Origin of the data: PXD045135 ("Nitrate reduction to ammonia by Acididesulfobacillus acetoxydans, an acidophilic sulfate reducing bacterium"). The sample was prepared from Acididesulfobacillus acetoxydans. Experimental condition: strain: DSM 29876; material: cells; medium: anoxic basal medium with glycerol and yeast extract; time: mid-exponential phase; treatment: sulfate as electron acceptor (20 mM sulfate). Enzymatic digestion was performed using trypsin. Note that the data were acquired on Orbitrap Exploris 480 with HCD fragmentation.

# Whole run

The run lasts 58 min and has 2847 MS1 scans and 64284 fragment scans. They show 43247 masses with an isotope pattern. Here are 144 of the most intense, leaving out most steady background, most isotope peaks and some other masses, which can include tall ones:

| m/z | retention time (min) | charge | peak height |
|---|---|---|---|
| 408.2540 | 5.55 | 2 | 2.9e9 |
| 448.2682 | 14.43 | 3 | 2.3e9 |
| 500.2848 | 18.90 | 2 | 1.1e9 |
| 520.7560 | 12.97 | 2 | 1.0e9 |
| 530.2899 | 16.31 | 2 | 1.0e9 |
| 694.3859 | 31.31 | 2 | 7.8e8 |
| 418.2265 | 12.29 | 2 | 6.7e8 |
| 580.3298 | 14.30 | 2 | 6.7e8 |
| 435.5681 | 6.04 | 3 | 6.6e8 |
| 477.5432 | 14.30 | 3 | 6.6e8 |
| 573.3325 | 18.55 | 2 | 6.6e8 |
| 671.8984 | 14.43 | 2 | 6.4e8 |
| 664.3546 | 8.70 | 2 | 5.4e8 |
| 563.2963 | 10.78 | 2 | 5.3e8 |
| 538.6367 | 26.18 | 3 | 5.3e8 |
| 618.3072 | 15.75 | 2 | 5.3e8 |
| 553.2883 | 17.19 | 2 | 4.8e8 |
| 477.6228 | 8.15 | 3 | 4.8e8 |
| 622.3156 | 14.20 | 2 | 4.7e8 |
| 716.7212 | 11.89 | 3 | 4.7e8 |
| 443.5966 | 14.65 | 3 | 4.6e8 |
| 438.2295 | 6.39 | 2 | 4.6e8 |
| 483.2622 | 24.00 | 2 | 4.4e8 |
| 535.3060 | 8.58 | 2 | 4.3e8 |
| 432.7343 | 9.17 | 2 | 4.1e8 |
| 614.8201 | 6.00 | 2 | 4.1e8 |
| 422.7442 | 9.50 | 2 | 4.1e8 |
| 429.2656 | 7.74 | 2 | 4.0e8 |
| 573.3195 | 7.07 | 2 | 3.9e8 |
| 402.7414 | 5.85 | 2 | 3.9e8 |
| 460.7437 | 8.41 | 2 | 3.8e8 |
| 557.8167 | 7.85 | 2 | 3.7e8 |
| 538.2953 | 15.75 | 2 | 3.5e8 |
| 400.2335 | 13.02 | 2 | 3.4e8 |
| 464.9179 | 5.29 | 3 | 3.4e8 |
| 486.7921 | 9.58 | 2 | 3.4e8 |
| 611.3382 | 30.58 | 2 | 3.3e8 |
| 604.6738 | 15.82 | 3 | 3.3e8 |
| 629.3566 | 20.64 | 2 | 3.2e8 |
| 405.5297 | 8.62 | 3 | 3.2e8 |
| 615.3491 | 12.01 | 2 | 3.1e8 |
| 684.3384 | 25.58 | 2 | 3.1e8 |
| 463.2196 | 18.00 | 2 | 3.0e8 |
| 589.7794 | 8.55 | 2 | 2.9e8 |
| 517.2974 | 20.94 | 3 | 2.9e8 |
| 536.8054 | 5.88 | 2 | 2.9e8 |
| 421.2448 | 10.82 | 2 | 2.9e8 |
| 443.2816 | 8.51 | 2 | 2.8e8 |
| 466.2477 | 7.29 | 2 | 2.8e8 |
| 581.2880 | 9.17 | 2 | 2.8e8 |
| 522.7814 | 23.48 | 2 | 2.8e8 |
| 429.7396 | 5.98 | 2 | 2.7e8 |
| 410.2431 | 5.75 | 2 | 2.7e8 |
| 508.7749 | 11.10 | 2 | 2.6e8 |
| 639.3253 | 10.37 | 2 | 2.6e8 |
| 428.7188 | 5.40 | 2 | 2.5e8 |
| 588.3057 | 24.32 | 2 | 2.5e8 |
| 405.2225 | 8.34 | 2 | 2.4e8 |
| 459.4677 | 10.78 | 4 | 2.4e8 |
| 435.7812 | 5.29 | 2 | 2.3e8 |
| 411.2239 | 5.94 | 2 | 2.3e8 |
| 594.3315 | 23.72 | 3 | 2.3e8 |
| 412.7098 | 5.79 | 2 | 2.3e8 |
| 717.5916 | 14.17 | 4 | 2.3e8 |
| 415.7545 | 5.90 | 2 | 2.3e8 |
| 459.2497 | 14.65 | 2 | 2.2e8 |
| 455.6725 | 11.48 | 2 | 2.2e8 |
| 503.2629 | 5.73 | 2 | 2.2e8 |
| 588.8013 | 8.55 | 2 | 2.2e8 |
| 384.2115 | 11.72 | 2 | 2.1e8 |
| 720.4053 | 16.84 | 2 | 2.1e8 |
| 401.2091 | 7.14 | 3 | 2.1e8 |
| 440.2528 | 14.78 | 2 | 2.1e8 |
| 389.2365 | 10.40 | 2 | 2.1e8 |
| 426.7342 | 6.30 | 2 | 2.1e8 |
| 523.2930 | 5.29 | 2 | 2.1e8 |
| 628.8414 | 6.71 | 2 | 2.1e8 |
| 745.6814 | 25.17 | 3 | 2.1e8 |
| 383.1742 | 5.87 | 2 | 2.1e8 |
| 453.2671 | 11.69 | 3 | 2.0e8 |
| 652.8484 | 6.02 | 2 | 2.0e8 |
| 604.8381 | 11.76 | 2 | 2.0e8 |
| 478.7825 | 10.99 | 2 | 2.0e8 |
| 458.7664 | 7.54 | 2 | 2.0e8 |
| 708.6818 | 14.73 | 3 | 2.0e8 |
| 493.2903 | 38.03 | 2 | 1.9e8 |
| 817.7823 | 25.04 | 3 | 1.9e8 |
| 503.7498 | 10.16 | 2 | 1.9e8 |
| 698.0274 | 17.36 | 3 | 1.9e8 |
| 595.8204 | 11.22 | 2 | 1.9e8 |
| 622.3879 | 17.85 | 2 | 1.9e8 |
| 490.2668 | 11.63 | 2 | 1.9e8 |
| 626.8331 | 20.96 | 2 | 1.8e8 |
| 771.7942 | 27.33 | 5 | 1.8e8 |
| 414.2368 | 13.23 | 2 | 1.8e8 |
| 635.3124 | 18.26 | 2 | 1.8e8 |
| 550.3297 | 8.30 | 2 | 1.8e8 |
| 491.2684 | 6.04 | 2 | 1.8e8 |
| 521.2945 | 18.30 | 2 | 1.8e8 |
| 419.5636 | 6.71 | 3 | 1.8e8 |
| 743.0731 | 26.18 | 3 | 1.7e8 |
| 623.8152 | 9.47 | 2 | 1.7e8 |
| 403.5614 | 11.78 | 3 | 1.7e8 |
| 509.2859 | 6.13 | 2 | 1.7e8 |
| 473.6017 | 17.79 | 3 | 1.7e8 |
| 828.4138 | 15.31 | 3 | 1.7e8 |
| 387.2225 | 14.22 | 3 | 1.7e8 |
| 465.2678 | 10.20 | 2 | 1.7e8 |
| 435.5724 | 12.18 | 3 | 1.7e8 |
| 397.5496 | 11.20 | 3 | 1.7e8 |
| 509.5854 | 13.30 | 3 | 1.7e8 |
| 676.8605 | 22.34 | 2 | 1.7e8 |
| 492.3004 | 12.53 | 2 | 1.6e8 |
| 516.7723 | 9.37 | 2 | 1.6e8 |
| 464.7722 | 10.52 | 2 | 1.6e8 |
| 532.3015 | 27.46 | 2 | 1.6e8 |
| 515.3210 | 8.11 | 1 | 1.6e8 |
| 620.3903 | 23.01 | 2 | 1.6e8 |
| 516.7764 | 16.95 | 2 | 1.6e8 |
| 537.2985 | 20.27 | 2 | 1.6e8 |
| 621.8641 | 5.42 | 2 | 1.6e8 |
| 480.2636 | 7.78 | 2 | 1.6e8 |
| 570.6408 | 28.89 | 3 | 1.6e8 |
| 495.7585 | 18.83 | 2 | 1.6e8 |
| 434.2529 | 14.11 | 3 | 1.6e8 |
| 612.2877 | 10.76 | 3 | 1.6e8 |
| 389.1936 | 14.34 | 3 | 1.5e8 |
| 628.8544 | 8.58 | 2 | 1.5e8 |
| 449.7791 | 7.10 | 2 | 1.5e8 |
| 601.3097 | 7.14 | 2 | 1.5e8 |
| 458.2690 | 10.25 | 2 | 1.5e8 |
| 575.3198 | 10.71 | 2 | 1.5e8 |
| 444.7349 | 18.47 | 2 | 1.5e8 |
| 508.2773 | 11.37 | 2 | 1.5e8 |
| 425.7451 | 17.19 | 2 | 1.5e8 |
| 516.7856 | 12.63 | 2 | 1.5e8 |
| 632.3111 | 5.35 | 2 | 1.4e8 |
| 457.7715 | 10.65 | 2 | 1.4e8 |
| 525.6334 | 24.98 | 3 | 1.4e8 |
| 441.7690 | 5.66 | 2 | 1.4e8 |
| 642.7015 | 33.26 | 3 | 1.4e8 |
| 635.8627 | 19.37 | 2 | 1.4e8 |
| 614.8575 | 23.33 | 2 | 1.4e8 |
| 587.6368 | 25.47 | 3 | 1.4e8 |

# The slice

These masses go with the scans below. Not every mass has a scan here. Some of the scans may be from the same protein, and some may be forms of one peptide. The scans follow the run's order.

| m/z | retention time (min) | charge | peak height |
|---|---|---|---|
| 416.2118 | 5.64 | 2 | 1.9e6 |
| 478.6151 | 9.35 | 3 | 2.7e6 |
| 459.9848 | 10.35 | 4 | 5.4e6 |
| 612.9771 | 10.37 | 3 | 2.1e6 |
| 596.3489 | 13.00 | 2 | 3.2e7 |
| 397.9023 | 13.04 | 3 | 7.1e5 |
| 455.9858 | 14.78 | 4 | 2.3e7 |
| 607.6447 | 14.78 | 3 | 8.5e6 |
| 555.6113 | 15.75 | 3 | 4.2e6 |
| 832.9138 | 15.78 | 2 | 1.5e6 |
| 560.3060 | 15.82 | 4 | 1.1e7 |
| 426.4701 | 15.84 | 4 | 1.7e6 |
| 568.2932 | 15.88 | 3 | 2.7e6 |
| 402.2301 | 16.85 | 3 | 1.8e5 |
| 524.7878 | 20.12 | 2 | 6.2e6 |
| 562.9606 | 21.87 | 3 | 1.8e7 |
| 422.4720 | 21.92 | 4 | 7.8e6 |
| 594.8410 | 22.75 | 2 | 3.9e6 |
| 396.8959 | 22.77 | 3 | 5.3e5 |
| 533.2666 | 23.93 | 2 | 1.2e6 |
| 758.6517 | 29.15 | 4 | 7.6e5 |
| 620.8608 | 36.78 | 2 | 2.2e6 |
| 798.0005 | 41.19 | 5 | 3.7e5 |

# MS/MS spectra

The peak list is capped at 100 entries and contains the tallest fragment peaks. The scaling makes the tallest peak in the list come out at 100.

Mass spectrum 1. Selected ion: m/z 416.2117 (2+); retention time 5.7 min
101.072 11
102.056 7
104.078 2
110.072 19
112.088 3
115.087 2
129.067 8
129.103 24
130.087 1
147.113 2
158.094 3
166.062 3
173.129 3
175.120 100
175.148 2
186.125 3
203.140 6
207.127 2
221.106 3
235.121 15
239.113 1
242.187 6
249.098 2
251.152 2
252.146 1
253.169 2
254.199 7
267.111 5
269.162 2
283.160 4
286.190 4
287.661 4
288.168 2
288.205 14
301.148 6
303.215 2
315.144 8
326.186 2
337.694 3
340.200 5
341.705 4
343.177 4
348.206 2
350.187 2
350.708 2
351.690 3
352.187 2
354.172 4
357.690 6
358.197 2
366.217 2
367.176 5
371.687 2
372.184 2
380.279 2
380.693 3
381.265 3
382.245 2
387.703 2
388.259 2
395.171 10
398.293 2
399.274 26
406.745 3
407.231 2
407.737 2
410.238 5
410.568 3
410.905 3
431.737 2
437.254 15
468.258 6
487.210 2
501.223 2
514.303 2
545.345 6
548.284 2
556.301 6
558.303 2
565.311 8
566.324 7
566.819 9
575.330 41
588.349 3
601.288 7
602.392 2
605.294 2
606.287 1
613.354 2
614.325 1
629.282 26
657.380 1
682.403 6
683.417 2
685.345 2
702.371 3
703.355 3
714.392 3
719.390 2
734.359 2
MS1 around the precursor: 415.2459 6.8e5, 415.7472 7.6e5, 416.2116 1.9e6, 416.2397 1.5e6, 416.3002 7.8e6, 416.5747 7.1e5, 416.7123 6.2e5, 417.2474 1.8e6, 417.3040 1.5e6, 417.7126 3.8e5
Best match: GAEHPHLA [99%]
Protein: Large ribosomal subunit protein uL13 (rplM, A0A8S0XVB5)
Labelled peaks: 203.140 [y(2) +LA], 340.200 [y(3) +H], 437.254 [y(4) +P], 287.661 [y(5)^2 +H], 703.355 [y(6) +E], 352.187 [y(6)^2], 387.703 [y(7)^2 +A], 129.067 [b(2) +GA], 395.171 [b(4) +EH], 629.282 [b(6) +PH], 315.144 [b(6)^2], 371.687 [b(7)^2 +L], 685.345 [y(6)-18], 343.177 [y(6)-18^2], 101.072 [a(2)], 367.176 [a(4)], 601.288 [a(6)], 348.206 [internal PHL], 501.223 [internal EHPH], 102.056 [E immonium], 110.072 [H immonium]

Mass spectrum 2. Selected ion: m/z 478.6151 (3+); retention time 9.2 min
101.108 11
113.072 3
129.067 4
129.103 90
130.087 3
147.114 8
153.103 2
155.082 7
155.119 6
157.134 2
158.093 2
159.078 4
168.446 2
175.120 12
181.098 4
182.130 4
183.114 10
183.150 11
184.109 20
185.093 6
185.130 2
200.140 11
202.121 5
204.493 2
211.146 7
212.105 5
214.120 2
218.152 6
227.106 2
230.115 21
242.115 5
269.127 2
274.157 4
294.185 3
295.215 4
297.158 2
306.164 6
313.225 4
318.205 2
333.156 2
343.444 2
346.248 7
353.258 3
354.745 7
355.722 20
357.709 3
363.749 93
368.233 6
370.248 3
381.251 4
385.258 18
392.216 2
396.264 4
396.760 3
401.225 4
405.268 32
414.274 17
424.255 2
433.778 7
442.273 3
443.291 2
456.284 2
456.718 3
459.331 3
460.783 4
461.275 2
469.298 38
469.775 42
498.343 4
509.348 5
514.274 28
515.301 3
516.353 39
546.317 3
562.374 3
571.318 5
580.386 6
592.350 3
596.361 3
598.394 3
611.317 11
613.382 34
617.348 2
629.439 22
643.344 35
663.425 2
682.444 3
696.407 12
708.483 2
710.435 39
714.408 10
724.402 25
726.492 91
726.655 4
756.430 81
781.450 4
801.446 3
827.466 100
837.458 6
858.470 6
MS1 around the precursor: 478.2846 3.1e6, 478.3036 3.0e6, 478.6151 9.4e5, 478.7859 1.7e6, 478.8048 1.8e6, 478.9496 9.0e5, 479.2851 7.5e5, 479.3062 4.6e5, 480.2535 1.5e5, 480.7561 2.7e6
Best match: ERVEPLPPVRGKG [90%]
Protein: Uncharacterized protein (DEACI_2623, A0A8S0W8R5)
Labelled peaks: 613.382 [y(6)], 710.435 [y(7) +P], 355.722 [y(7)^2], 460.783 [y(9)^2 +PL], 611.317 [b(5)], 306.164 [b(5)^2], 724.402 [b(6) +L], 596.361 [y(6)-17], 269.127 [b(2)-17], 184.109 [b(3)-18^2], 297.158 [b(5)-18^2], 696.407 [a(6)], 101.108 [K immonium]
Apparently also in the isolation window: AGTPLGLKAK (2+, m/z 478.30): 129.067 [b(2)], 147.114 [y(1)], 218.152 [y(2)], 230.115 [b(3)], 346.248 [y(3)], 459.331 [y(4)], 516.353 [y(5)], 629.439 [y(6)], 726.492 [y(7)]

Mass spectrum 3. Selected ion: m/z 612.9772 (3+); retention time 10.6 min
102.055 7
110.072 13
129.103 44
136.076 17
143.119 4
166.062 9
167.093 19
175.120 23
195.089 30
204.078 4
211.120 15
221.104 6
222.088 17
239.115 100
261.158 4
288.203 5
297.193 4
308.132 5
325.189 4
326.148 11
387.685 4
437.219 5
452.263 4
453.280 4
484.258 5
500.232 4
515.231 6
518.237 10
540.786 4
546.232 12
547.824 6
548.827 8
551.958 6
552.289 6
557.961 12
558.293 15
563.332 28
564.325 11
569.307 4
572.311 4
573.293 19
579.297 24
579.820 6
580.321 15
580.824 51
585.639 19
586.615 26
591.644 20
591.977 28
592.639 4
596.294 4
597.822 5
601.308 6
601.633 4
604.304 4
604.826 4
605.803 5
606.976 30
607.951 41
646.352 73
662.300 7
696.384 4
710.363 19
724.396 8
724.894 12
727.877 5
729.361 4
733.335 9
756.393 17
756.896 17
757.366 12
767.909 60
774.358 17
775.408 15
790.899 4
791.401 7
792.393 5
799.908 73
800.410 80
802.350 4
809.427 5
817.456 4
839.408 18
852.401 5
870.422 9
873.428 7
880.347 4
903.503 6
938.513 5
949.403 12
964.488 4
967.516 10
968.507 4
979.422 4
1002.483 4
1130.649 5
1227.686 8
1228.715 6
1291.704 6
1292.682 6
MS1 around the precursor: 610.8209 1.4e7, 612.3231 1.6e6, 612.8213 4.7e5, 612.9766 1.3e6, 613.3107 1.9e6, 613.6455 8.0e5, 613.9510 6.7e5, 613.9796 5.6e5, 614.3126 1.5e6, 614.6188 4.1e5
Best match: THSGYPGGLKEM[Oxidation]PYKR [99%]
Protein: Large ribosomal subunit protein uL13 (rplM, A0A8S0XVB5)
Labelled peaks: 175.120 [y(1) +R], 563.332 [y(4) +PYK], 710.363 [y(5) +M[Oxidation]], 839.408 [y(6) +E], 967.516 [y(7) +K], 484.258 [y(7)^2], 540.786 [y(8)^2 +L], 569.307 [y(9)^2 +G], 597.822 [y(10)^2 +G], 1291.704 [y(11) +P], 646.352 [y(11)^2], 727.877 [y(12)^2 +Y], 756.393 [y(13)^2 +G], 799.908 [y(14)^2 +S], 579.297 [y(15)^3 +H], 239.115 [b(2) +TH], 326.148 [b(3) +S], 546.232 [b(5) +GY], 870.422 [b(9)], 1227.686 [y(11)-64], 724.396 [y(13)-64^2], 767.909 [y(14)-64^2], 790.899 [y(14)-18^2], 791.401 [y(14)-17^2], 221.104 [b(2)-18], 308.132 [b(3)-18], 852.401 [b(9)-18], 211.120 [a(2)], 518.237 [a(5)], 591.644 [prec-64^3], 606.976 [prec-18^3], 325.189 [internal PGGL], 102.055 [E immonium], 110.072 [H immonium], 136.076 [Y immonium], 591.977 [prec-64^3 isotope], 724.894 [y(13)-64^2 isotope], 756.896 [y(13)^2 isotope], 800.410 [y(14)^2 isotope]

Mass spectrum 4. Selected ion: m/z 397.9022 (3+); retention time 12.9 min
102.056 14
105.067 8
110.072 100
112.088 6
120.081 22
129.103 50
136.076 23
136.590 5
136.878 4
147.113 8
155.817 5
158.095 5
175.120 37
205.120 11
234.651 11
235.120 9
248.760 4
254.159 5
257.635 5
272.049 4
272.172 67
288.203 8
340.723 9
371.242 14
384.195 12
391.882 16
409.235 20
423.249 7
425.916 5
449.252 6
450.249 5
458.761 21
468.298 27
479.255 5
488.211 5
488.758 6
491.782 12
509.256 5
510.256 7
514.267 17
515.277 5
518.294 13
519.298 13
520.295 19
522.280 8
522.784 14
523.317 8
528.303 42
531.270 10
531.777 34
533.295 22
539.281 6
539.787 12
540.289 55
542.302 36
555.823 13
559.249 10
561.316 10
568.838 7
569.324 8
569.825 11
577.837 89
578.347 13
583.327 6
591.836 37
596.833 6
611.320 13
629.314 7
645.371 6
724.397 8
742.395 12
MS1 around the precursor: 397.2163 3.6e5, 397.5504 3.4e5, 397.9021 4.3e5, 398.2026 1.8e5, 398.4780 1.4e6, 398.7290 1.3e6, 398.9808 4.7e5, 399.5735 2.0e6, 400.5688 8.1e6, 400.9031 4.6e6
Compared with scan 2, the neutral mass is about 242.14 Da lighter. Shared peaks include that scan's b(5) and b(6). Moved by the same mass, divided by the ion's charge: scan 2's y(6) to 371.242 (y(3) here), y(7) to 468.298 (y(4) here), y(7)^2 to 234.651 (y(4)^2 here).
Best match: ERVEPLPPVR [90%]
Protein: Uncharacterized protein (DEACI_2623, A0A8S0W8R5)
Labelled peaks: 175.120 [y(1) +R], 371.242 [y(3) +PV], 468.298 [y(4) +P], 234.651 [y(4)^2], 514.267 [b(4)], 257.635 [b(4)^2], 611.320 [b(5) +P], 724.397 [b(6) +L], 158.095 [y(1)-17], 523.317 [y(9)-17^2], 102.056 [a(1)], 583.327 [a(5)], 112.088 [R-17 immonium]

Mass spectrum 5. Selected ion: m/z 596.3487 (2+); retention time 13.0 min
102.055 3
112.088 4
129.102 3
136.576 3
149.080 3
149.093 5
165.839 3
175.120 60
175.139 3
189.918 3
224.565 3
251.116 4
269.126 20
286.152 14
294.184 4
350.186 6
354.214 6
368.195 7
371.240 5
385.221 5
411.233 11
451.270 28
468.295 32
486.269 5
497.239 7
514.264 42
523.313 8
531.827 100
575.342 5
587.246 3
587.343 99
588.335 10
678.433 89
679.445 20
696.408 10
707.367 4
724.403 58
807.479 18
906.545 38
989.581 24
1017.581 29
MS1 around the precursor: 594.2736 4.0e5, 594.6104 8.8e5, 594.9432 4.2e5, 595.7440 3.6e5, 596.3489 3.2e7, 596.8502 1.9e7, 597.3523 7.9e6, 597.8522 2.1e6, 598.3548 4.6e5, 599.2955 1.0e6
The same neutral mass as scan 4, at another charge and at about the same time. Shared peaks include scan 4's b(4), b(6), y(1), y(3) and y(4).
Best match: ERVEPLPPVR [99%]
Protein: Uncharacterized protein (DEACI_2623, A0A8S0W8R5)
Labelled peaks: 175.120 [y(1) +R], 371.240 [y(3) +PV], 468.295 [y(4) +P], 678.433 [y(6) +PL], 807.479 [y(7) +E], 906.545 [y(8) +V], 531.827 [y(9)^2 +R], 286.152 [b(2) +ER], 385.221 [b(3) +V], 514.264 [b(4) +E], 724.403 [b(6) +PL], 411.233 [b(7)^2 +P], 1017.581 [b(9) +PV], 354.214 [y(3)-17], 451.270 [y(4)-17], 523.313 [y(9)-17^2], 269.126 [b(2)-17], 368.195 [b(3)-17], 497.239 [b(4)-17], 102.055 [a(1)], 486.269 [a(4)], 696.408 [a(6)], 989.581 [a(9)], 587.343 [prec-18^2], 294.184 [internal PPV], 112.088 [R-17 immonium]

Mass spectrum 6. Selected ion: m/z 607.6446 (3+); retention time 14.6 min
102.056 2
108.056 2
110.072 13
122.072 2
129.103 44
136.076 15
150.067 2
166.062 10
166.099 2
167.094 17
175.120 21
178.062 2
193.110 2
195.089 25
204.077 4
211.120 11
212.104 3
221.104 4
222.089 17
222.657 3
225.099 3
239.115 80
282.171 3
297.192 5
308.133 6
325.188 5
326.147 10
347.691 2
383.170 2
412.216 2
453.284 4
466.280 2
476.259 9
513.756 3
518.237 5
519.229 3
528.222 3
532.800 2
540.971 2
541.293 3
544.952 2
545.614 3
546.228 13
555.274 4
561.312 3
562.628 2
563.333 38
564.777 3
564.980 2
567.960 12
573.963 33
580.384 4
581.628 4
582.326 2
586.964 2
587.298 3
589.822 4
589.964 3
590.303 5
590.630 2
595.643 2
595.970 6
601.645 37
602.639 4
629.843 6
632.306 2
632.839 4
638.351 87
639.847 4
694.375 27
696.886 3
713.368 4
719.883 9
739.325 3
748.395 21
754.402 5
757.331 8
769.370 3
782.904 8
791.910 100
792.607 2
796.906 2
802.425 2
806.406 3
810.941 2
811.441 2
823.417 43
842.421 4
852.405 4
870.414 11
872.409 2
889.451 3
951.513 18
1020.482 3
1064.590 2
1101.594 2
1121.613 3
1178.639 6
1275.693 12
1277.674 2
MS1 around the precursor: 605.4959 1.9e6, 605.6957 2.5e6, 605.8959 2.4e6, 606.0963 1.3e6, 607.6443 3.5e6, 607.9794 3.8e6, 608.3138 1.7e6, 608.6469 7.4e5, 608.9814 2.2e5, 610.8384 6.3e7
Against scan 3, this peptide measures about 16.00 Da lighter. Recurring here: scan 3's b(2), b(3), b(5), b(9), y(1) and y(4). Shifted by that mass, divided by the ion's charge: scan 3's y(5) to 694.375, y(6) to 823.417, y(7) to 951.513, y(7)^2 to 476.259, y(8)^2 to 532.800.
Best match: THSGYPGGLKEMPYKR [99%]
Protein: Large ribosomal subunit protein uL13 (rplM, A0A8S0XVB5)
Labelled peaks: 175.120 [y(1) +R], 466.280 [y(3) +YK], 563.333 [y(4) +P], 282.171 [y(4)^2], 694.375 [y(5) +M], 347.691 [y(5)^2], 823.417 [y(6) +E], 412.216 [y(6)^2], 951.513 [y(7) +K], 476.259 [y(7)^2], 1064.590 [y(8) +L], 532.800 [y(8)^2], 1121.613 [y(9) +G], 561.312 [y(9)^2], 1178.639 [y(10) +G], 589.822 [y(10)^2], 1275.693 [y(11) +P], 638.351 [y(11)^2], 719.883 [y(12)^2 +Y], 748.395 [y(13)^2 +G], 791.910 [y(14)^2 +S], 573.963 [y(15)^3 +H], 239.115 [b(2) +TH], 326.147 [b(3) +S], 383.170 [b(4) +G], 546.228 [b(5) +Y], 757.331 [b(8) +PGG], 870.414 [b(9) +L], 629.843 [y(11)-17^2], 782.904 [y(14)-18^2], 221.104 [b(2)-18], 308.133 [b(3)-18], 528.222 [b(5)-18], 739.325 [b(8)-18], 852.405 [b(9)-18], 555.274 [b(11)-18^2], 211.120 [a(2)], 518.237 [a(5)], 842.421 [a(9)], 601.645 [prec-18^3], 212.104 [internal PGG], 225.099 [internal HS], 325.188 [internal PGGL], 453.284 [internal PGGLK], 582.326 [internal PGGLKE], 102.056 [E immonium], 110.072 [H immonium], 136.076 [Y immonium]

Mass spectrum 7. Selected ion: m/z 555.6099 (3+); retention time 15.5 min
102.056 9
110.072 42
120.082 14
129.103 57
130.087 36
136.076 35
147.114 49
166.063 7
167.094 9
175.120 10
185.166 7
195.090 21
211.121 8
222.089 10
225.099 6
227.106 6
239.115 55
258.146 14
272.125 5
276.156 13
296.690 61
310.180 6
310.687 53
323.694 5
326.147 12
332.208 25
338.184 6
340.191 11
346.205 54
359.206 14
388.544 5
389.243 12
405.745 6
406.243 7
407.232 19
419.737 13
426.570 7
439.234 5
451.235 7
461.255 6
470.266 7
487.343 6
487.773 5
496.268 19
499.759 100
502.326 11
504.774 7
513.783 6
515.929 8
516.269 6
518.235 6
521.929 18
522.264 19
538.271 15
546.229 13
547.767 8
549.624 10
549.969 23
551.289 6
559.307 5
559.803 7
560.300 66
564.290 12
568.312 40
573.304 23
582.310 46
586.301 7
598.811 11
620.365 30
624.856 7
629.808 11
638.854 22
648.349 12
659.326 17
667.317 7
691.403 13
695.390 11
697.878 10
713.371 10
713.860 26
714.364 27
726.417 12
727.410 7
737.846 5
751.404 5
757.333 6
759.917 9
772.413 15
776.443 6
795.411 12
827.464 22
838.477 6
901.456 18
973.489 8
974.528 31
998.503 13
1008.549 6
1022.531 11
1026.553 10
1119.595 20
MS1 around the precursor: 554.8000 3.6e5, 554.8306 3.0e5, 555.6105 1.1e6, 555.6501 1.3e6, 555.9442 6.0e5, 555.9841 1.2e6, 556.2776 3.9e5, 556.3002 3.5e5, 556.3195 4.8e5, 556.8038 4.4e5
Against scan 6, the neutral mass is about 156.10 Da lighter. The peaks in common include scan 6's b(2), b(3), b(5) and b(8). Moved by the same mass: that scan's y(3) to 310.180 (y(2) here), y(4) to 407.232 (y(3) here), y(5) to 538.271 (y(4) here), y(6) to 667.317 (y(5) here), y(7) to 795.411 (y(6) here).
Best match: THSGYPGGLKEMPYK [99%]
Protein: Large ribosomal subunit protein uL13 (rplM, A0A8S0XVB5)
Labelled peaks: 147.114 [y(1) +K], 310.180 [y(2) +Y], 407.232 [y(3) +P], 538.271 [y(4) +M], 667.317 [y(5) +E], 795.411 [y(6) +K], 1022.531 [y(9) +GGL], 1119.595 [y(10) +P], 560.300 [y(10)^2], 713.860 [y(13)^2 +SGY], 521.929 [y(14)^3 +H], 239.115 [b(2) +TH], 326.147 [b(3) +S], 546.229 [b(5) +GY], 757.333 [b(8) +PGG], 998.503 [b(10) +LK], 499.759 [b(10)^2], 629.808 [b(12)^2 +EM], 129.103 [y(1)-18], 130.087 [y(1)-17], 551.289 [y(10)-18^2], 211.121 [a(2)], 518.235 [a(5)], 102.056 [E immonium], 110.072 [H immonium], 136.076 [Y immonium], 522.264 [y(14)^3 isotope], 714.364 [y(13)^2 isotope]
Apparently also in the isolation window: IVRNHAFTSHILEK (3+, m/z 555.65): 276.156 [y(2)], 389.243 [y(3)], 502.326 [y(4)], 620.365 [b(5)], 691.403 [b(6)], 726.417 [y(6)], 827.464 [y(7)], 838.477 [b(7)], 1026.553 [b(9)]

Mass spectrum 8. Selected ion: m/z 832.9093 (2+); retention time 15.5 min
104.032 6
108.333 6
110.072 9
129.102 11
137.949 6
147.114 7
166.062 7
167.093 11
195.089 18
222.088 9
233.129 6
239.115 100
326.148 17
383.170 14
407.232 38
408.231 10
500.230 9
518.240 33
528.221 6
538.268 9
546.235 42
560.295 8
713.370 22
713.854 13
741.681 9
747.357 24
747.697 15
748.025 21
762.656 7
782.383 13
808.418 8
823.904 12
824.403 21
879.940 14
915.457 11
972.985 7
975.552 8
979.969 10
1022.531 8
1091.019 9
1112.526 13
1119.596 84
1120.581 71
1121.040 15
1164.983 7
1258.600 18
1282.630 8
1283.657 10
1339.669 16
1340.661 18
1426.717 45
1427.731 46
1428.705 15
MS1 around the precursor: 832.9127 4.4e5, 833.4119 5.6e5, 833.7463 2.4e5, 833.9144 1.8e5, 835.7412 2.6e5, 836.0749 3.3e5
Same neutral mass as scan 7, in a different charge state and at about the same time. Recurring here: that scan's b(5), y(1), y(3), y(4), y(9), y(10), y(10)^2 and y(13)^2.
Best match: THSGYPGGLKEMPYK [99%]
Protein: Large ribosomal subunit protein uL13 (rplM, A0A8S0XVB5)
Labelled peaks: 147.114 [y(1) +K], 407.232 [y(3) +PY], 538.268 [y(4) +M], 1022.531 [y(9)], 1119.596 [y(10) +P], 560.295 [y(10)^2], 1282.630 [y(11) +Y], 1339.669 [y(12) +G], 1426.717 [y(13) +S], 713.854 [y(13)^2], 782.383 [y(14)^2 +H], 239.115 [b(2) +TH], 326.148 [b(3) +S], 383.170 [b(4) +G], 546.235 [b(5) +Y], 1258.600 [b(12)], 129.102 [y(1)-18], 528.221 [b(5)-18], 518.240 [a(5)], 823.904 [prec-18^2], 824.403 [prec-17^2], 110.072 [H immonium], 1340.661 [y(12) isotope], 1427.731 [y(13) isotope]

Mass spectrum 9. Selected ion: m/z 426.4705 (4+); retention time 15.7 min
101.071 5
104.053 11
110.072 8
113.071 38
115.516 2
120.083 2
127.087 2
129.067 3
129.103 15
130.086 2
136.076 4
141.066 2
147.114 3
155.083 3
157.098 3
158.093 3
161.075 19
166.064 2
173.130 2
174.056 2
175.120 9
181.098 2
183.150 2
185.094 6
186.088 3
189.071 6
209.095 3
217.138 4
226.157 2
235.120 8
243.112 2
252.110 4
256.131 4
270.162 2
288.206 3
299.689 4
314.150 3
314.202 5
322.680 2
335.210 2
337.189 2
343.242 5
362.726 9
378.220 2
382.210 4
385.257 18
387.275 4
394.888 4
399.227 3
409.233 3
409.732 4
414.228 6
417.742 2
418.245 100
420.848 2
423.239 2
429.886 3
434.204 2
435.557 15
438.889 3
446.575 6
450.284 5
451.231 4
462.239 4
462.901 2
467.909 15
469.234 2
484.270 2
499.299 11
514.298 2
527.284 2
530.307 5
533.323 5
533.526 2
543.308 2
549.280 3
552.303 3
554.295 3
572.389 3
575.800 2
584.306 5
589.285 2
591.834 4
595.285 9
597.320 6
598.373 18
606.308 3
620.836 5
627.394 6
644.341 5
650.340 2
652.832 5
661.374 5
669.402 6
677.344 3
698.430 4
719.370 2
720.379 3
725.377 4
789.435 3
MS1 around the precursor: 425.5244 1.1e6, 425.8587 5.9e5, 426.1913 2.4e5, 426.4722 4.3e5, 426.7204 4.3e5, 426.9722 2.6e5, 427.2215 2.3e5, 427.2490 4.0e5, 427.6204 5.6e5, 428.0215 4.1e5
Best match: GMLPHNSLGAQM[Oxidation]FRK [99%]
Protein: Large ribosomal subunit protein uL13 (rplM, A0A8S0XVB5)
Labelled peaks: 147.114 [y(1) +K], 450.284 [y(3) +FR], 597.320 [y(4) +M[Oxidation]], 725.377 [y(5) +Q], 527.284 [y(9)^2], 584.306 [y(10)^2 +N], 652.832 [y(11)^2 +H], 435.557 [y(11)^3], 467.909 [y(12)^3 +P], 549.280 [y(14)^3 +ML], 189.071 [b(2) +GM], 129.103 [y(1)-18], 130.086 [y(1)-17], 533.323 [y(4)-64], 789.435 [y(7)-64], 552.303 [y(10)-64^2], 620.836 [y(11)-64^2], 161.075 [a(2)], 101.071 [Q immonium], 104.053 [M immonium], 110.072 [H immonium], 120.083 [F immonium]

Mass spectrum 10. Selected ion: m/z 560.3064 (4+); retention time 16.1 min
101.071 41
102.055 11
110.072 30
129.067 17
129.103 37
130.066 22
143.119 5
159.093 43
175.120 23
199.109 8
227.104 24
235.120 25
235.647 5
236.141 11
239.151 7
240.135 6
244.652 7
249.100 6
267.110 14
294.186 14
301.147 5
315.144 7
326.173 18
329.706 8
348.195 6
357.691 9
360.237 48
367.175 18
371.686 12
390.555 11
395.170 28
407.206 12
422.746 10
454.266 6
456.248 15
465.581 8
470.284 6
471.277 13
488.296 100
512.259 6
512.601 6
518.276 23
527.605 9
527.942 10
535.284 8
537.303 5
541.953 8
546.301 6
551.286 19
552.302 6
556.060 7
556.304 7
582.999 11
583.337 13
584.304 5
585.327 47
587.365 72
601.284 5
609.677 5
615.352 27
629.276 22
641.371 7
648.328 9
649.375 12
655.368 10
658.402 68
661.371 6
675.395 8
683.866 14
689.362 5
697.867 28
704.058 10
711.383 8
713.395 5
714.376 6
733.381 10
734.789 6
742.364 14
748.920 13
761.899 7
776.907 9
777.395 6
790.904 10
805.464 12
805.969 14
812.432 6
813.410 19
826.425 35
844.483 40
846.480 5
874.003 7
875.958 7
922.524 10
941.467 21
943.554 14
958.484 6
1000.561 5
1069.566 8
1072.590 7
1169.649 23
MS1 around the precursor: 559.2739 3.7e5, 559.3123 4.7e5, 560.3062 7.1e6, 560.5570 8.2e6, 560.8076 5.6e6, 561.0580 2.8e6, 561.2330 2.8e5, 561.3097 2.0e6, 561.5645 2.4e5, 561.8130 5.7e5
Compared with scan 1, the neutral mass is about 1406.79 Da heavier. Recurring here: scan 1's b(2), b(4), b(6), b(6)^2 and b(7)^2.
Best match: GAEHPHLAQKPEVWAVQGKR [99%]
Protein: Large ribosomal subunit protein uL13 (rplM, A0A8S0XVB5)
Labelled peaks: 175.120 [y(1) +R], 360.237 [y(3) +GK], 488.296 [y(4) +Q], 244.652 [y(4)^2], 587.365 [y(5) +V], 294.186 [y(5)^2], 658.402 [y(6) +A], 329.706 [y(6)^2], 844.483 [y(7) +W], 422.746 [y(7)^2], 943.554 [y(8) +V], 1072.590 [y(9) +E], 1169.649 [y(10) +P], 585.327 [y(10)^2], 390.555 [y(10)^3], 649.375 [y(11)^2 +K], 748.920 [y(13)^2 +AQ], 805.464 [y(14)^2 +L], 874.003 [y(15)^2 +H], 582.999 [y(15)^3], 922.524 [y(16)^2 +P], 615.352 [y(16)^3], 704.058 [y(18)^3 +EH], 129.067 [b(2) +GA], 395.170 [b(4) +EH], 629.276 [b(6) +PH], 315.144 [b(6)^2], 742.364 [b(7) +L], 371.686 [b(7)^2], 813.410 [b(8) +A], 407.206 [b(8)^2], 941.467 [b(9) +Q], 1069.566 [b(10) +K], 535.284 [b(10)^2], 648.328 [b(12)^2 +PE], 697.867 [b(13)^2 +V], 465.581 [b(13)^3], 790.904 [b(14)^2 +W], 527.605 [b(14)^3], 826.425 [b(15)^2 +A], 551.286 [b(15)^3], 875.958 [b(16)^2 +V], 584.304 [b(16)^3], 470.284 [y(4)-18], 236.141 [y(4)-17^2], 641.371 [y(6)-17], 101.071 [a(2)], 367.175 [a(4)], 601.284 [a(6)], 714.376 [a(7)], 199.109 [internal PE-28], 227.104 [internal PE], 235.120 [internal HP], 249.100 [internal EH-18], 267.110 [internal EH], 326.173 [internal PEV], 454.266 [internal KPEV], 675.395 [internal PHLAQK], 102.055 [E immonium], 110.072 [H immonium], 159.093 [W immonium], 527.942 [b(14)^3 isotope], 583.337 [y(15)^3 isotope], 805.969 [y(14)^2 isotope]

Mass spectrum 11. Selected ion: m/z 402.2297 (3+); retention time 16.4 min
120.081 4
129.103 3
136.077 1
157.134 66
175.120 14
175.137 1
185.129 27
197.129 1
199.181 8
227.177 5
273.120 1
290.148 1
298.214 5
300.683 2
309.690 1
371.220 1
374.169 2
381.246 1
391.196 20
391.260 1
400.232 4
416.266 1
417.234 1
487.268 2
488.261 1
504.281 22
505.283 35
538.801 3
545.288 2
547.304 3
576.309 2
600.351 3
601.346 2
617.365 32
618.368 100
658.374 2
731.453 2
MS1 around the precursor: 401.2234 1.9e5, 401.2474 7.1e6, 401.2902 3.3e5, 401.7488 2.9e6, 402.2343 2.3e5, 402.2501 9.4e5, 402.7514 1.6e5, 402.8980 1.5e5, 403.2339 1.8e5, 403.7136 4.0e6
Best match: RLM[Oxidation]QIFPQR [90%]
Protein: Large ribosomal subunit protein uL13 (rplM, A0A8S0XVB5)
Labelled peaks: 175.120 [y(1) +R], 400.232 [y(3) +PQ], 547.304 [y(4) +F], 417.234 [b(3) +RLM[Oxidation]], 545.288 [b(4) +Q], 658.374 [b(5) +I], 120.081 [F immonium]
Apparently also in the isolation window: AILLTDR (2+, m/z 401.25): 185.129 [b(2)], 290.148 [y(2)], 298.214 [b(3)], 391.196 [y(3)], 504.281 [y(4)], 617.365 [y(5)]

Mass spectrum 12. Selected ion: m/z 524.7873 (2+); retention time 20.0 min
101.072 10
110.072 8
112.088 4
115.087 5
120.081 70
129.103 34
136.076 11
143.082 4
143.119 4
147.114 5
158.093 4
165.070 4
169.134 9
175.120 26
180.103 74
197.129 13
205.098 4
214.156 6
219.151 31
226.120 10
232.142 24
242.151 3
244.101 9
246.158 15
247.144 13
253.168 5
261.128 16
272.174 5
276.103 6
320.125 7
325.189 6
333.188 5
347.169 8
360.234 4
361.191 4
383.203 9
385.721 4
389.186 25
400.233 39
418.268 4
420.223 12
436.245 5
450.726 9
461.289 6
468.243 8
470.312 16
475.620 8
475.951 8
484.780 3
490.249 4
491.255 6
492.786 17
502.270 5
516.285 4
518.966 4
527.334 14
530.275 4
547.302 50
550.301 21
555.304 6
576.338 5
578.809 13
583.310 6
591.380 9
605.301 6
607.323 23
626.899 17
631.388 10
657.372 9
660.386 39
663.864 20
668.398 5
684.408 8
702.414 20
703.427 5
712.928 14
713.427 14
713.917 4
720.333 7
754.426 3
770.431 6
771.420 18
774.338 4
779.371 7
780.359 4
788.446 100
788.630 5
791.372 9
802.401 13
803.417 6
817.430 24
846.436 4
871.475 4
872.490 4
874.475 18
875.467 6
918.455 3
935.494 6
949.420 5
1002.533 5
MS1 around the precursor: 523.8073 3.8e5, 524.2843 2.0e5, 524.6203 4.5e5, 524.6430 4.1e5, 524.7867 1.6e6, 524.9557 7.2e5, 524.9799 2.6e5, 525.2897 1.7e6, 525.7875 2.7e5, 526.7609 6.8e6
Compared with scan 11, this peptide measures about 156.11 Da lighter. Shared peaks include that scan's y(1), y(3) and y(4). Moved by the same mass: that scan's b(3) to 261.128 (b(2) here), b(4) to 389.186 (b(3) here), b(5) to 502.270 (b(4) here).
Best match: LM[Oxidation]QIFPQR [99%]
Protein: Large ribosomal subunit protein uL13 (rplM, A0A8S0XVB5)
Labelled peaks: 175.120 [y(1) +R], 400.233 [y(3) +PQ], 547.302 [y(4) +F], 660.386 [y(5) +I], 788.446 [y(6) +Q], 468.243 [y(7)^2 +M[Oxidation]], 261.128 [b(2) +LM[Oxidation]], 389.186 [b(3) +Q], 502.270 [b(4) +I], 158.093 [y(1)-17], 383.203 [y(3)-17], 530.275 [y(4)-17], 771.420 [y(6)-17], 918.455 [y(7)-17], 436.245 [y(7)-64^2], 197.129 [b(2)-64], 325.189 [b(3)-64], 361.191 [a(3)], 492.786 [prec-64^2], 101.072 [Q immonium], 112.088 [R-17 immonium], 120.081 [F immonium]
Apparently also in the isolation window: IKLPDTIADNASSAR (3+, m/z 524.62): 246.158 [y(2)], 333.188 [y(3)], 420.223 [y(4)], 605.301 [y(6)], 668.398 [b(6)], 720.333 [y(7)], 791.372 [y(8)]

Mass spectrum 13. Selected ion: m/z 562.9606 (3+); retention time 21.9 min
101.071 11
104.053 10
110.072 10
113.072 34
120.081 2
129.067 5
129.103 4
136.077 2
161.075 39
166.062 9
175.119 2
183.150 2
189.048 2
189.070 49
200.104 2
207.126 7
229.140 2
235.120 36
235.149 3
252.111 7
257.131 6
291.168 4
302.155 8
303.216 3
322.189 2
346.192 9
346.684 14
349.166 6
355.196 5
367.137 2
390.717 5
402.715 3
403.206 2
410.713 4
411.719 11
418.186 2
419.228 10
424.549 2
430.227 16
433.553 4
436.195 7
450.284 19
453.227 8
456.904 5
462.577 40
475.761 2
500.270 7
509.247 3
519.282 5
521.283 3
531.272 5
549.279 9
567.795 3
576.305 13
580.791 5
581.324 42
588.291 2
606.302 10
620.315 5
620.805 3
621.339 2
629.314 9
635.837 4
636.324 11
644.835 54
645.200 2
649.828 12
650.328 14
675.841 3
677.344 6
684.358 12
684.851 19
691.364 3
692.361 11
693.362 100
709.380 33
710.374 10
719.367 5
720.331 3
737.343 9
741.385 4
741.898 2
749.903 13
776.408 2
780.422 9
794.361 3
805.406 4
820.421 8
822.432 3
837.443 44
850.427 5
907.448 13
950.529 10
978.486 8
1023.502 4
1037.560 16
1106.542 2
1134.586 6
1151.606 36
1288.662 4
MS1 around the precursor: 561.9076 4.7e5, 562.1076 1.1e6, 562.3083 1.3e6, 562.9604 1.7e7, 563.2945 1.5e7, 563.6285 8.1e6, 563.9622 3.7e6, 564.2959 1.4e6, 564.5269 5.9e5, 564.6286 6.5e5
Compared with scan 9, the neutral mass is about 15.99 Da lighter. Shared peaks include scan 9's b(2) and y(3). Moved by the same mass, divided by the ion's charge: that scan's y(4) to 581.324, y(5) to 709.380, y(9)^2 to 519.282, y(10)^2 to 576.305, y(11)^2 to 644.835.
Best match: GMLPHNSLGAQMFRK [99%]
Protein: Large ribosomal subunit protein uL13 (rplM, A0A8S0XVB5)
Labelled peaks: 303.216 [y(2) +RK], 450.284 [y(3) +F], 581.324 [y(4) +M], 291.168 [y(4)^2], 709.380 [y(5) +Q], 355.196 [y(5)^2], 780.422 [y(6) +A], 390.717 [y(6)^2], 837.443 [y(7) +G], 419.228 [y(7)^2], 950.529 [y(8) +L], 1037.560 [y(9) +S], 519.282 [y(9)^2], 1151.606 [y(10) +N], 576.305 [y(10)^2], 1288.662 [y(11) +H], 644.835 [y(11)^2], 693.362 [y(12)^2 +P], 462.577 [y(12)^3], 749.903 [y(13)^2 +L], 500.270 [y(13)^3], 189.070 [b(2) +GM], 302.155 [b(3) +L], 737.343 [b(7)], 850.427 [b(8) +L], 907.448 [b(9) +G], 978.486 [b(10) +A], 1106.542 [b(11) +Q], 129.103 [y(1)-18], 692.361 [y(5)-17], 346.684 [y(5)-17^2], 820.421 [y(7)-17], 410.713 [y(7)-17^2], 1134.586 [y(10)-17], 567.795 [y(10)-17^2], 636.324 [y(11)-17^2], 684.358 [y(12)-18^2], 684.851 [y(12)-17^2], 741.385 [y(13)-17^2], 161.075 [a(2)], 822.432 [a(8)], 129.067 [internal GA], 200.104 [internal AQ], 207.126 [internal PH-28], 235.120 [internal PH], 252.111 [internal HN], 349.166 [internal PHN], 436.195 [internal PHNS], 549.279 [internal PHNSL], 606.302 [internal PHNSLG], 101.071 [Q immonium], 104.053 [M immonium], 110.072 [H immonium], 120.081 [F immonium]

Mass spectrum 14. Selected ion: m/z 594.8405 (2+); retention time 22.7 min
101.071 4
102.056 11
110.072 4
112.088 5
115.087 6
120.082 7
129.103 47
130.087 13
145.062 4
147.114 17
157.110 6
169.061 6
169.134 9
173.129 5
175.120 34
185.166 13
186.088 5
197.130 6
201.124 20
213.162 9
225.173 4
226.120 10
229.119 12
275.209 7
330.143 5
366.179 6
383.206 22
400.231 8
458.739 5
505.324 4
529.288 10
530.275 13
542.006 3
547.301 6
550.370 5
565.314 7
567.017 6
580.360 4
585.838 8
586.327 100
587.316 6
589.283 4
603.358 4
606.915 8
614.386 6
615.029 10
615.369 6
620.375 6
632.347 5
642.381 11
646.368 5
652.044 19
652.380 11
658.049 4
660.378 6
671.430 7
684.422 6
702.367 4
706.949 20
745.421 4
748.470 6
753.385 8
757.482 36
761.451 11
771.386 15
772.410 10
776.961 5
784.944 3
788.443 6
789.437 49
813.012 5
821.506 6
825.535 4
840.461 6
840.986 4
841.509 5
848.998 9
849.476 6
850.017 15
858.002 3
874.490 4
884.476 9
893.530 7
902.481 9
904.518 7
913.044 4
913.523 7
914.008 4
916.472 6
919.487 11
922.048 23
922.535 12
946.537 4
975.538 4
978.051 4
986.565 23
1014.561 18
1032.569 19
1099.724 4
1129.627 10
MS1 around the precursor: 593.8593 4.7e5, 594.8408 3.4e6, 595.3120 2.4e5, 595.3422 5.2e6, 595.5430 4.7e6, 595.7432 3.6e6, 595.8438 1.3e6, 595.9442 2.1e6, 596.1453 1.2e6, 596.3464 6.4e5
Compared with scan 11, the neutral mass is about 16.00 Da lighter. The peaks in common include that scan's y(1), y(3) and y(4). Shifted by that mass: scan 11's b(4) to 529.288, b(5) to 642.381.
Best match: RLMQIFPQR [99%]
Protein: Large ribosomal subunit protein uL13 (rplM, A0A8S0XVB5)
Labelled peaks: 175.120 [y(1) +R], 400.231 [y(3) +PQ], 547.301 [y(4) +F], 660.378 [y(5) +I], 788.443 [y(6) +Q], 919.487 [y(7) +M], 1032.569 [y(8) +L], 529.288 [b(4)], 642.381 [b(5) +I], 789.437 [b(6) +F], 1014.561 [b(8) +PQ], 157.110 [y(1)-18], 383.206 [y(3)-17], 530.275 [y(4)-17], 772.410 [b(6)-17], 614.386 [a(5)], 761.451 [a(6)], 986.565 [a(8)], 585.838 [prec-18^2], 586.327 [prec-17^2], 101.071 [Q immonium], 112.088 [R-17 immonium], 120.082 [F immonium]

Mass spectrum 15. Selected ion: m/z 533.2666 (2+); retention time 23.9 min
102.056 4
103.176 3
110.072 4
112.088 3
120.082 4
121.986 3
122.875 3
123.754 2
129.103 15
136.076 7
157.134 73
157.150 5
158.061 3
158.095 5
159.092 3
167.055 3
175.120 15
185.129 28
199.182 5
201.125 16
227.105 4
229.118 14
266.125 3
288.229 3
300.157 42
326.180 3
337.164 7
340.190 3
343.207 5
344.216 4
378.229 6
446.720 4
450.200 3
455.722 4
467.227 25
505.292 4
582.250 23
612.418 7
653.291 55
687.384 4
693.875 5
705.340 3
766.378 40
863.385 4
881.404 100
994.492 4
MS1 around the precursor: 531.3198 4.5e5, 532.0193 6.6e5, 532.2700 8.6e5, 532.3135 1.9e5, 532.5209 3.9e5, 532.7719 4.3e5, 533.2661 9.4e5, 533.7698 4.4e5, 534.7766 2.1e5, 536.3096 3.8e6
Best match: ALDLADYER [99%]
Protein: Aldehyde oxidase and xanthine dehydrogenase, a/b hammerhead domain protein (DEACI_1361, A0A8S0VWM6)
Labelled peaks: 175.120 [y(1) +R], 467.227 [y(3) +YE], 582.250 [y(4) +D], 653.291 [y(5) +A], 766.378 [y(6) +L], 881.404 [y(7) +D], 994.492 [y(8) +L], 185.129 [b(2) +AL], 300.157 [b(3) +D], 158.095 [y(1)-17], 450.200 [y(3)-17], 863.385 [y(7)-18], 157.134 [a(2)], 201.125 [internal LD-28], 229.118 [internal LD], 102.056 [E immonium], 112.088 [R-17 immonium], 136.076 [Y immonium]

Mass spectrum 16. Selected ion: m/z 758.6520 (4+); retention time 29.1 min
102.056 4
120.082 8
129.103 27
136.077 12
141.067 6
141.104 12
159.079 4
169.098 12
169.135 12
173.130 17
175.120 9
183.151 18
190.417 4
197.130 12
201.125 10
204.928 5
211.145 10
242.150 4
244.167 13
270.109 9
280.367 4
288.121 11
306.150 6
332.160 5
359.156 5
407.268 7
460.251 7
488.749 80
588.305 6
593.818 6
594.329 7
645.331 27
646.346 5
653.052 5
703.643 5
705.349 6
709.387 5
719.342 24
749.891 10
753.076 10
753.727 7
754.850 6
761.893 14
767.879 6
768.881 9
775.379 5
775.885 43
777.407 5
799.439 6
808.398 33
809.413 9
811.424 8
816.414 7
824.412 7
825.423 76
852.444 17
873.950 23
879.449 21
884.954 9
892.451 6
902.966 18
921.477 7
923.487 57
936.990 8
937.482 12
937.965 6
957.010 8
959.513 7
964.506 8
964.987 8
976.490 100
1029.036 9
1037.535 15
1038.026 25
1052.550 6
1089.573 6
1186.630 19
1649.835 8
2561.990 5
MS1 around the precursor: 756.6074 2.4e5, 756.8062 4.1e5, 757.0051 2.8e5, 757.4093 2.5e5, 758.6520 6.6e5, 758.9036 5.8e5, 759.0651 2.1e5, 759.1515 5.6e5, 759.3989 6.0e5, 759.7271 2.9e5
Best match: AYAAQKEGRFDAEIVPVPLPAYGQGVER [99%]
Protein: Acetyl-CoA acetyltransferase (DEACI_1577, A0A8S0WG65)
Labelled peaks: 175.120 [y(1) +R], 460.251 [y(4) +GVE], 588.305 [y(5) +Q], 645.331 [y(6) +G], 808.398 [y(7) +Y], 879.449 [y(8) +A], 976.490 [y(9) +P], 488.749 [y(9)^2], 1089.573 [y(10) +L], 1186.630 [y(11) +P], 593.818 [y(11)^2], 1029.036 [y(19)^2], 306.150 [b(3) +AYA], 719.342 [b(13)^2], 775.885 [b(14)^2 +I], 1649.835 [b(15) +V], 825.423 [b(15)^2], 873.950 [b(16)^2 +P], 923.487 [b(17)^2 +V], 816.414 [b(15)-18^2], 141.104 [internal PA-28], 169.098 [internal PA], 169.135 [internal VP-28], 183.151 [internal PL-28], 197.130 [internal VP], 211.145 [internal PL], 332.160 [internal PAY], 407.268 [internal PVPL], 102.056 [E immonium], 120.082 [F immonium], 136.077 [Y immonium]

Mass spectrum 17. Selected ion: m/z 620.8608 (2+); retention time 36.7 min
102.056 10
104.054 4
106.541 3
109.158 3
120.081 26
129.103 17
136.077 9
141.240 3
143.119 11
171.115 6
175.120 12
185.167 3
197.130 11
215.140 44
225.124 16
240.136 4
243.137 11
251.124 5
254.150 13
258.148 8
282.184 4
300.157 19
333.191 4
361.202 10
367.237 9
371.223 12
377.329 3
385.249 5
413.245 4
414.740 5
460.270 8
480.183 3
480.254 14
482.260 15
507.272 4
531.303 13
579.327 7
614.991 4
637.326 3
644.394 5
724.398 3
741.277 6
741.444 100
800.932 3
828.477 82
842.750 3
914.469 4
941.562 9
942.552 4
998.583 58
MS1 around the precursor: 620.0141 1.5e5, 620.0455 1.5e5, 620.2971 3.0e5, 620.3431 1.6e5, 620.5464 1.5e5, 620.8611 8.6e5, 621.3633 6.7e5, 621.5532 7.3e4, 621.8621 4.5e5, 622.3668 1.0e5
Best match: ELGLSPLAVWR [99%]
Protein: Acetyl-CoA acetyltransferase (DEACI_1577, A0A8S0WG65)
Labelled peaks: 175.120 [y(1) +R], 361.202 [y(2) +W], 460.270 [y(3) +V], 531.303 [y(4) +A], 644.394 [y(5) +L], 741.444 [y(6) +P], 371.223 [y(6)^2], 828.477 [y(7) +S], 414.740 [y(7)^2], 941.562 [y(8) +L], 998.583 [y(9) +G], 243.137 [b(2) +EL], 300.157 [b(3) +G], 413.245 [b(4) +L], 225.124 [b(2)-18], 482.260 [b(5)-18], 579.327 [b(6)-18], 102.056 [a(1)], 215.140 [a(2)], 385.249 [a(4)], 143.119 [internal LG-28], 171.115 [internal LG], 240.136 [internal GLS-18], 258.148 [internal GLS], 282.184 [internal PLA]

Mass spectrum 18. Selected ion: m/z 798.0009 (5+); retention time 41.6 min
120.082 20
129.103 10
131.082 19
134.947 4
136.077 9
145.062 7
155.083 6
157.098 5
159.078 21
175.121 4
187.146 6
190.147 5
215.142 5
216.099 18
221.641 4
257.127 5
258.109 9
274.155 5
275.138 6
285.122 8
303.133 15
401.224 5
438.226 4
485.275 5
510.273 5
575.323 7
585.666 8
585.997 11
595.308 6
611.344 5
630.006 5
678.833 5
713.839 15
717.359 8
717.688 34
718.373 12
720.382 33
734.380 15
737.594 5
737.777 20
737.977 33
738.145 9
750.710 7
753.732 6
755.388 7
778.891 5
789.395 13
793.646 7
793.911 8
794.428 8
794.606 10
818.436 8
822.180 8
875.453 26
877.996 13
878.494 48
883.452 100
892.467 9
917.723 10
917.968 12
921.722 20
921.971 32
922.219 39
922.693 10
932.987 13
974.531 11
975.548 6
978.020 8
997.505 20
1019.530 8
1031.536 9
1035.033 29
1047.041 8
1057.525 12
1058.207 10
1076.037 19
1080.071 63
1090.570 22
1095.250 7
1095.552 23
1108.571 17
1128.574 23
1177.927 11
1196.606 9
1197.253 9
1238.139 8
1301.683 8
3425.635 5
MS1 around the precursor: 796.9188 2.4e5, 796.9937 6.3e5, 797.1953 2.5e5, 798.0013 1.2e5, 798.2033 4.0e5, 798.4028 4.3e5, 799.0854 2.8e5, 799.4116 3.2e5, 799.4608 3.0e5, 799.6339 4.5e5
Best match: none found

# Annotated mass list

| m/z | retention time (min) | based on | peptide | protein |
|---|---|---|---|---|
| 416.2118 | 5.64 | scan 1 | GAEHPHLA | rplM |
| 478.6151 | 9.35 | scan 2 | ERVEPLPPVRGKG | Uncharacterized protein (A0A8S0W8R5) |
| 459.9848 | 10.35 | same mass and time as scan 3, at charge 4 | THSGYPGGLKEM[Oxidation]PYKR | rplM |
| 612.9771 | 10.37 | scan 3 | THSGYPGGLKEM[Oxidation]PYKR | rplM |
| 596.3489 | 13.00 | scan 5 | ERVEPLPPVR | Uncharacterized protein (A0A8S0W8R5) |
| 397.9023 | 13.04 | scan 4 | ERVEPLPPVR | Uncharacterized protein (A0A8S0W8R5) |
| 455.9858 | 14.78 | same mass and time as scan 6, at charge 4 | THSGYPGGLKEMPYKR | rplM |
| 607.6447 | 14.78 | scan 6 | THSGYPGGLKEMPYKR | rplM |
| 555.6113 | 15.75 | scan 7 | THSGYPGGLKEMPYK | rplM |
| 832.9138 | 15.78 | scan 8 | THSGYPGGLKEMPYK | rplM |
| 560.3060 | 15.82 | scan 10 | GAEHPHLAQKPEVWAVQGKR | rplM |
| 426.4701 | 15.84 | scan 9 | GMLPHNSLGAQM[Oxidation]FRK | rplM |
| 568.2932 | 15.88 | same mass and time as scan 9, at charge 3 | GMLPHNSLGAQM[Oxidation]FRK | rplM |
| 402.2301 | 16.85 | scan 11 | RLM[Oxidation]QIFPQR | rplM |
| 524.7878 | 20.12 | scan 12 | LM[Oxidation]QIFPQR | rplM |
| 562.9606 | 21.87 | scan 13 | GMLPHNSLGAQMFRK | rplM |
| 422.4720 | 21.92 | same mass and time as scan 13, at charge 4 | GMLPHNSLGAQMFRK | rplM |
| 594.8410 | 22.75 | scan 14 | RLMQIFPQR | rplM |
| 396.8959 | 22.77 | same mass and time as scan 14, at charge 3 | RLMQIFPQR | rplM |
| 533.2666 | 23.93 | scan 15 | ALDLADYER | Aldehyde oxidase and xanthine dehydrogenase, a/b hammerhead domain protein (A0A8S0VWM6) |
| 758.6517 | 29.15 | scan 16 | AYAAQKEGRFDAEIVPVPLPAYGQGVER | Acetyl-CoA acetyltransferase (A0A8S0WG65) |
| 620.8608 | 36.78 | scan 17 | ELGLSPLAVWR | Acetyl-CoA acetyltransferase (A0A8S0WG65) |
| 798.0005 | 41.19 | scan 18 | unlabelled | - |

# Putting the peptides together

- Scans 1, 3, 6, 7, 8, 9, 10, 11, 12, 13 and 14: 7 peptides of Large ribosomal subunit protein uL13 (rplM, A0A8S0XVB5). These scans cover residues 76-99, 107-121 and 127-146 of its 150 residues.
- Scans 2, 4 and 5: 2 peptides of Uncharacterized protein (DEACI_2623, A0A8S0W8R5). These scans cover residues 77-89 of its 89 residues.
- Scans 16 and 17: 2 peptides of Acetyl-CoA acetyltransferase (DEACI_1577, A0A8S0WG65). These scans cover residues 177-204 and 259-269 of its 386 residues.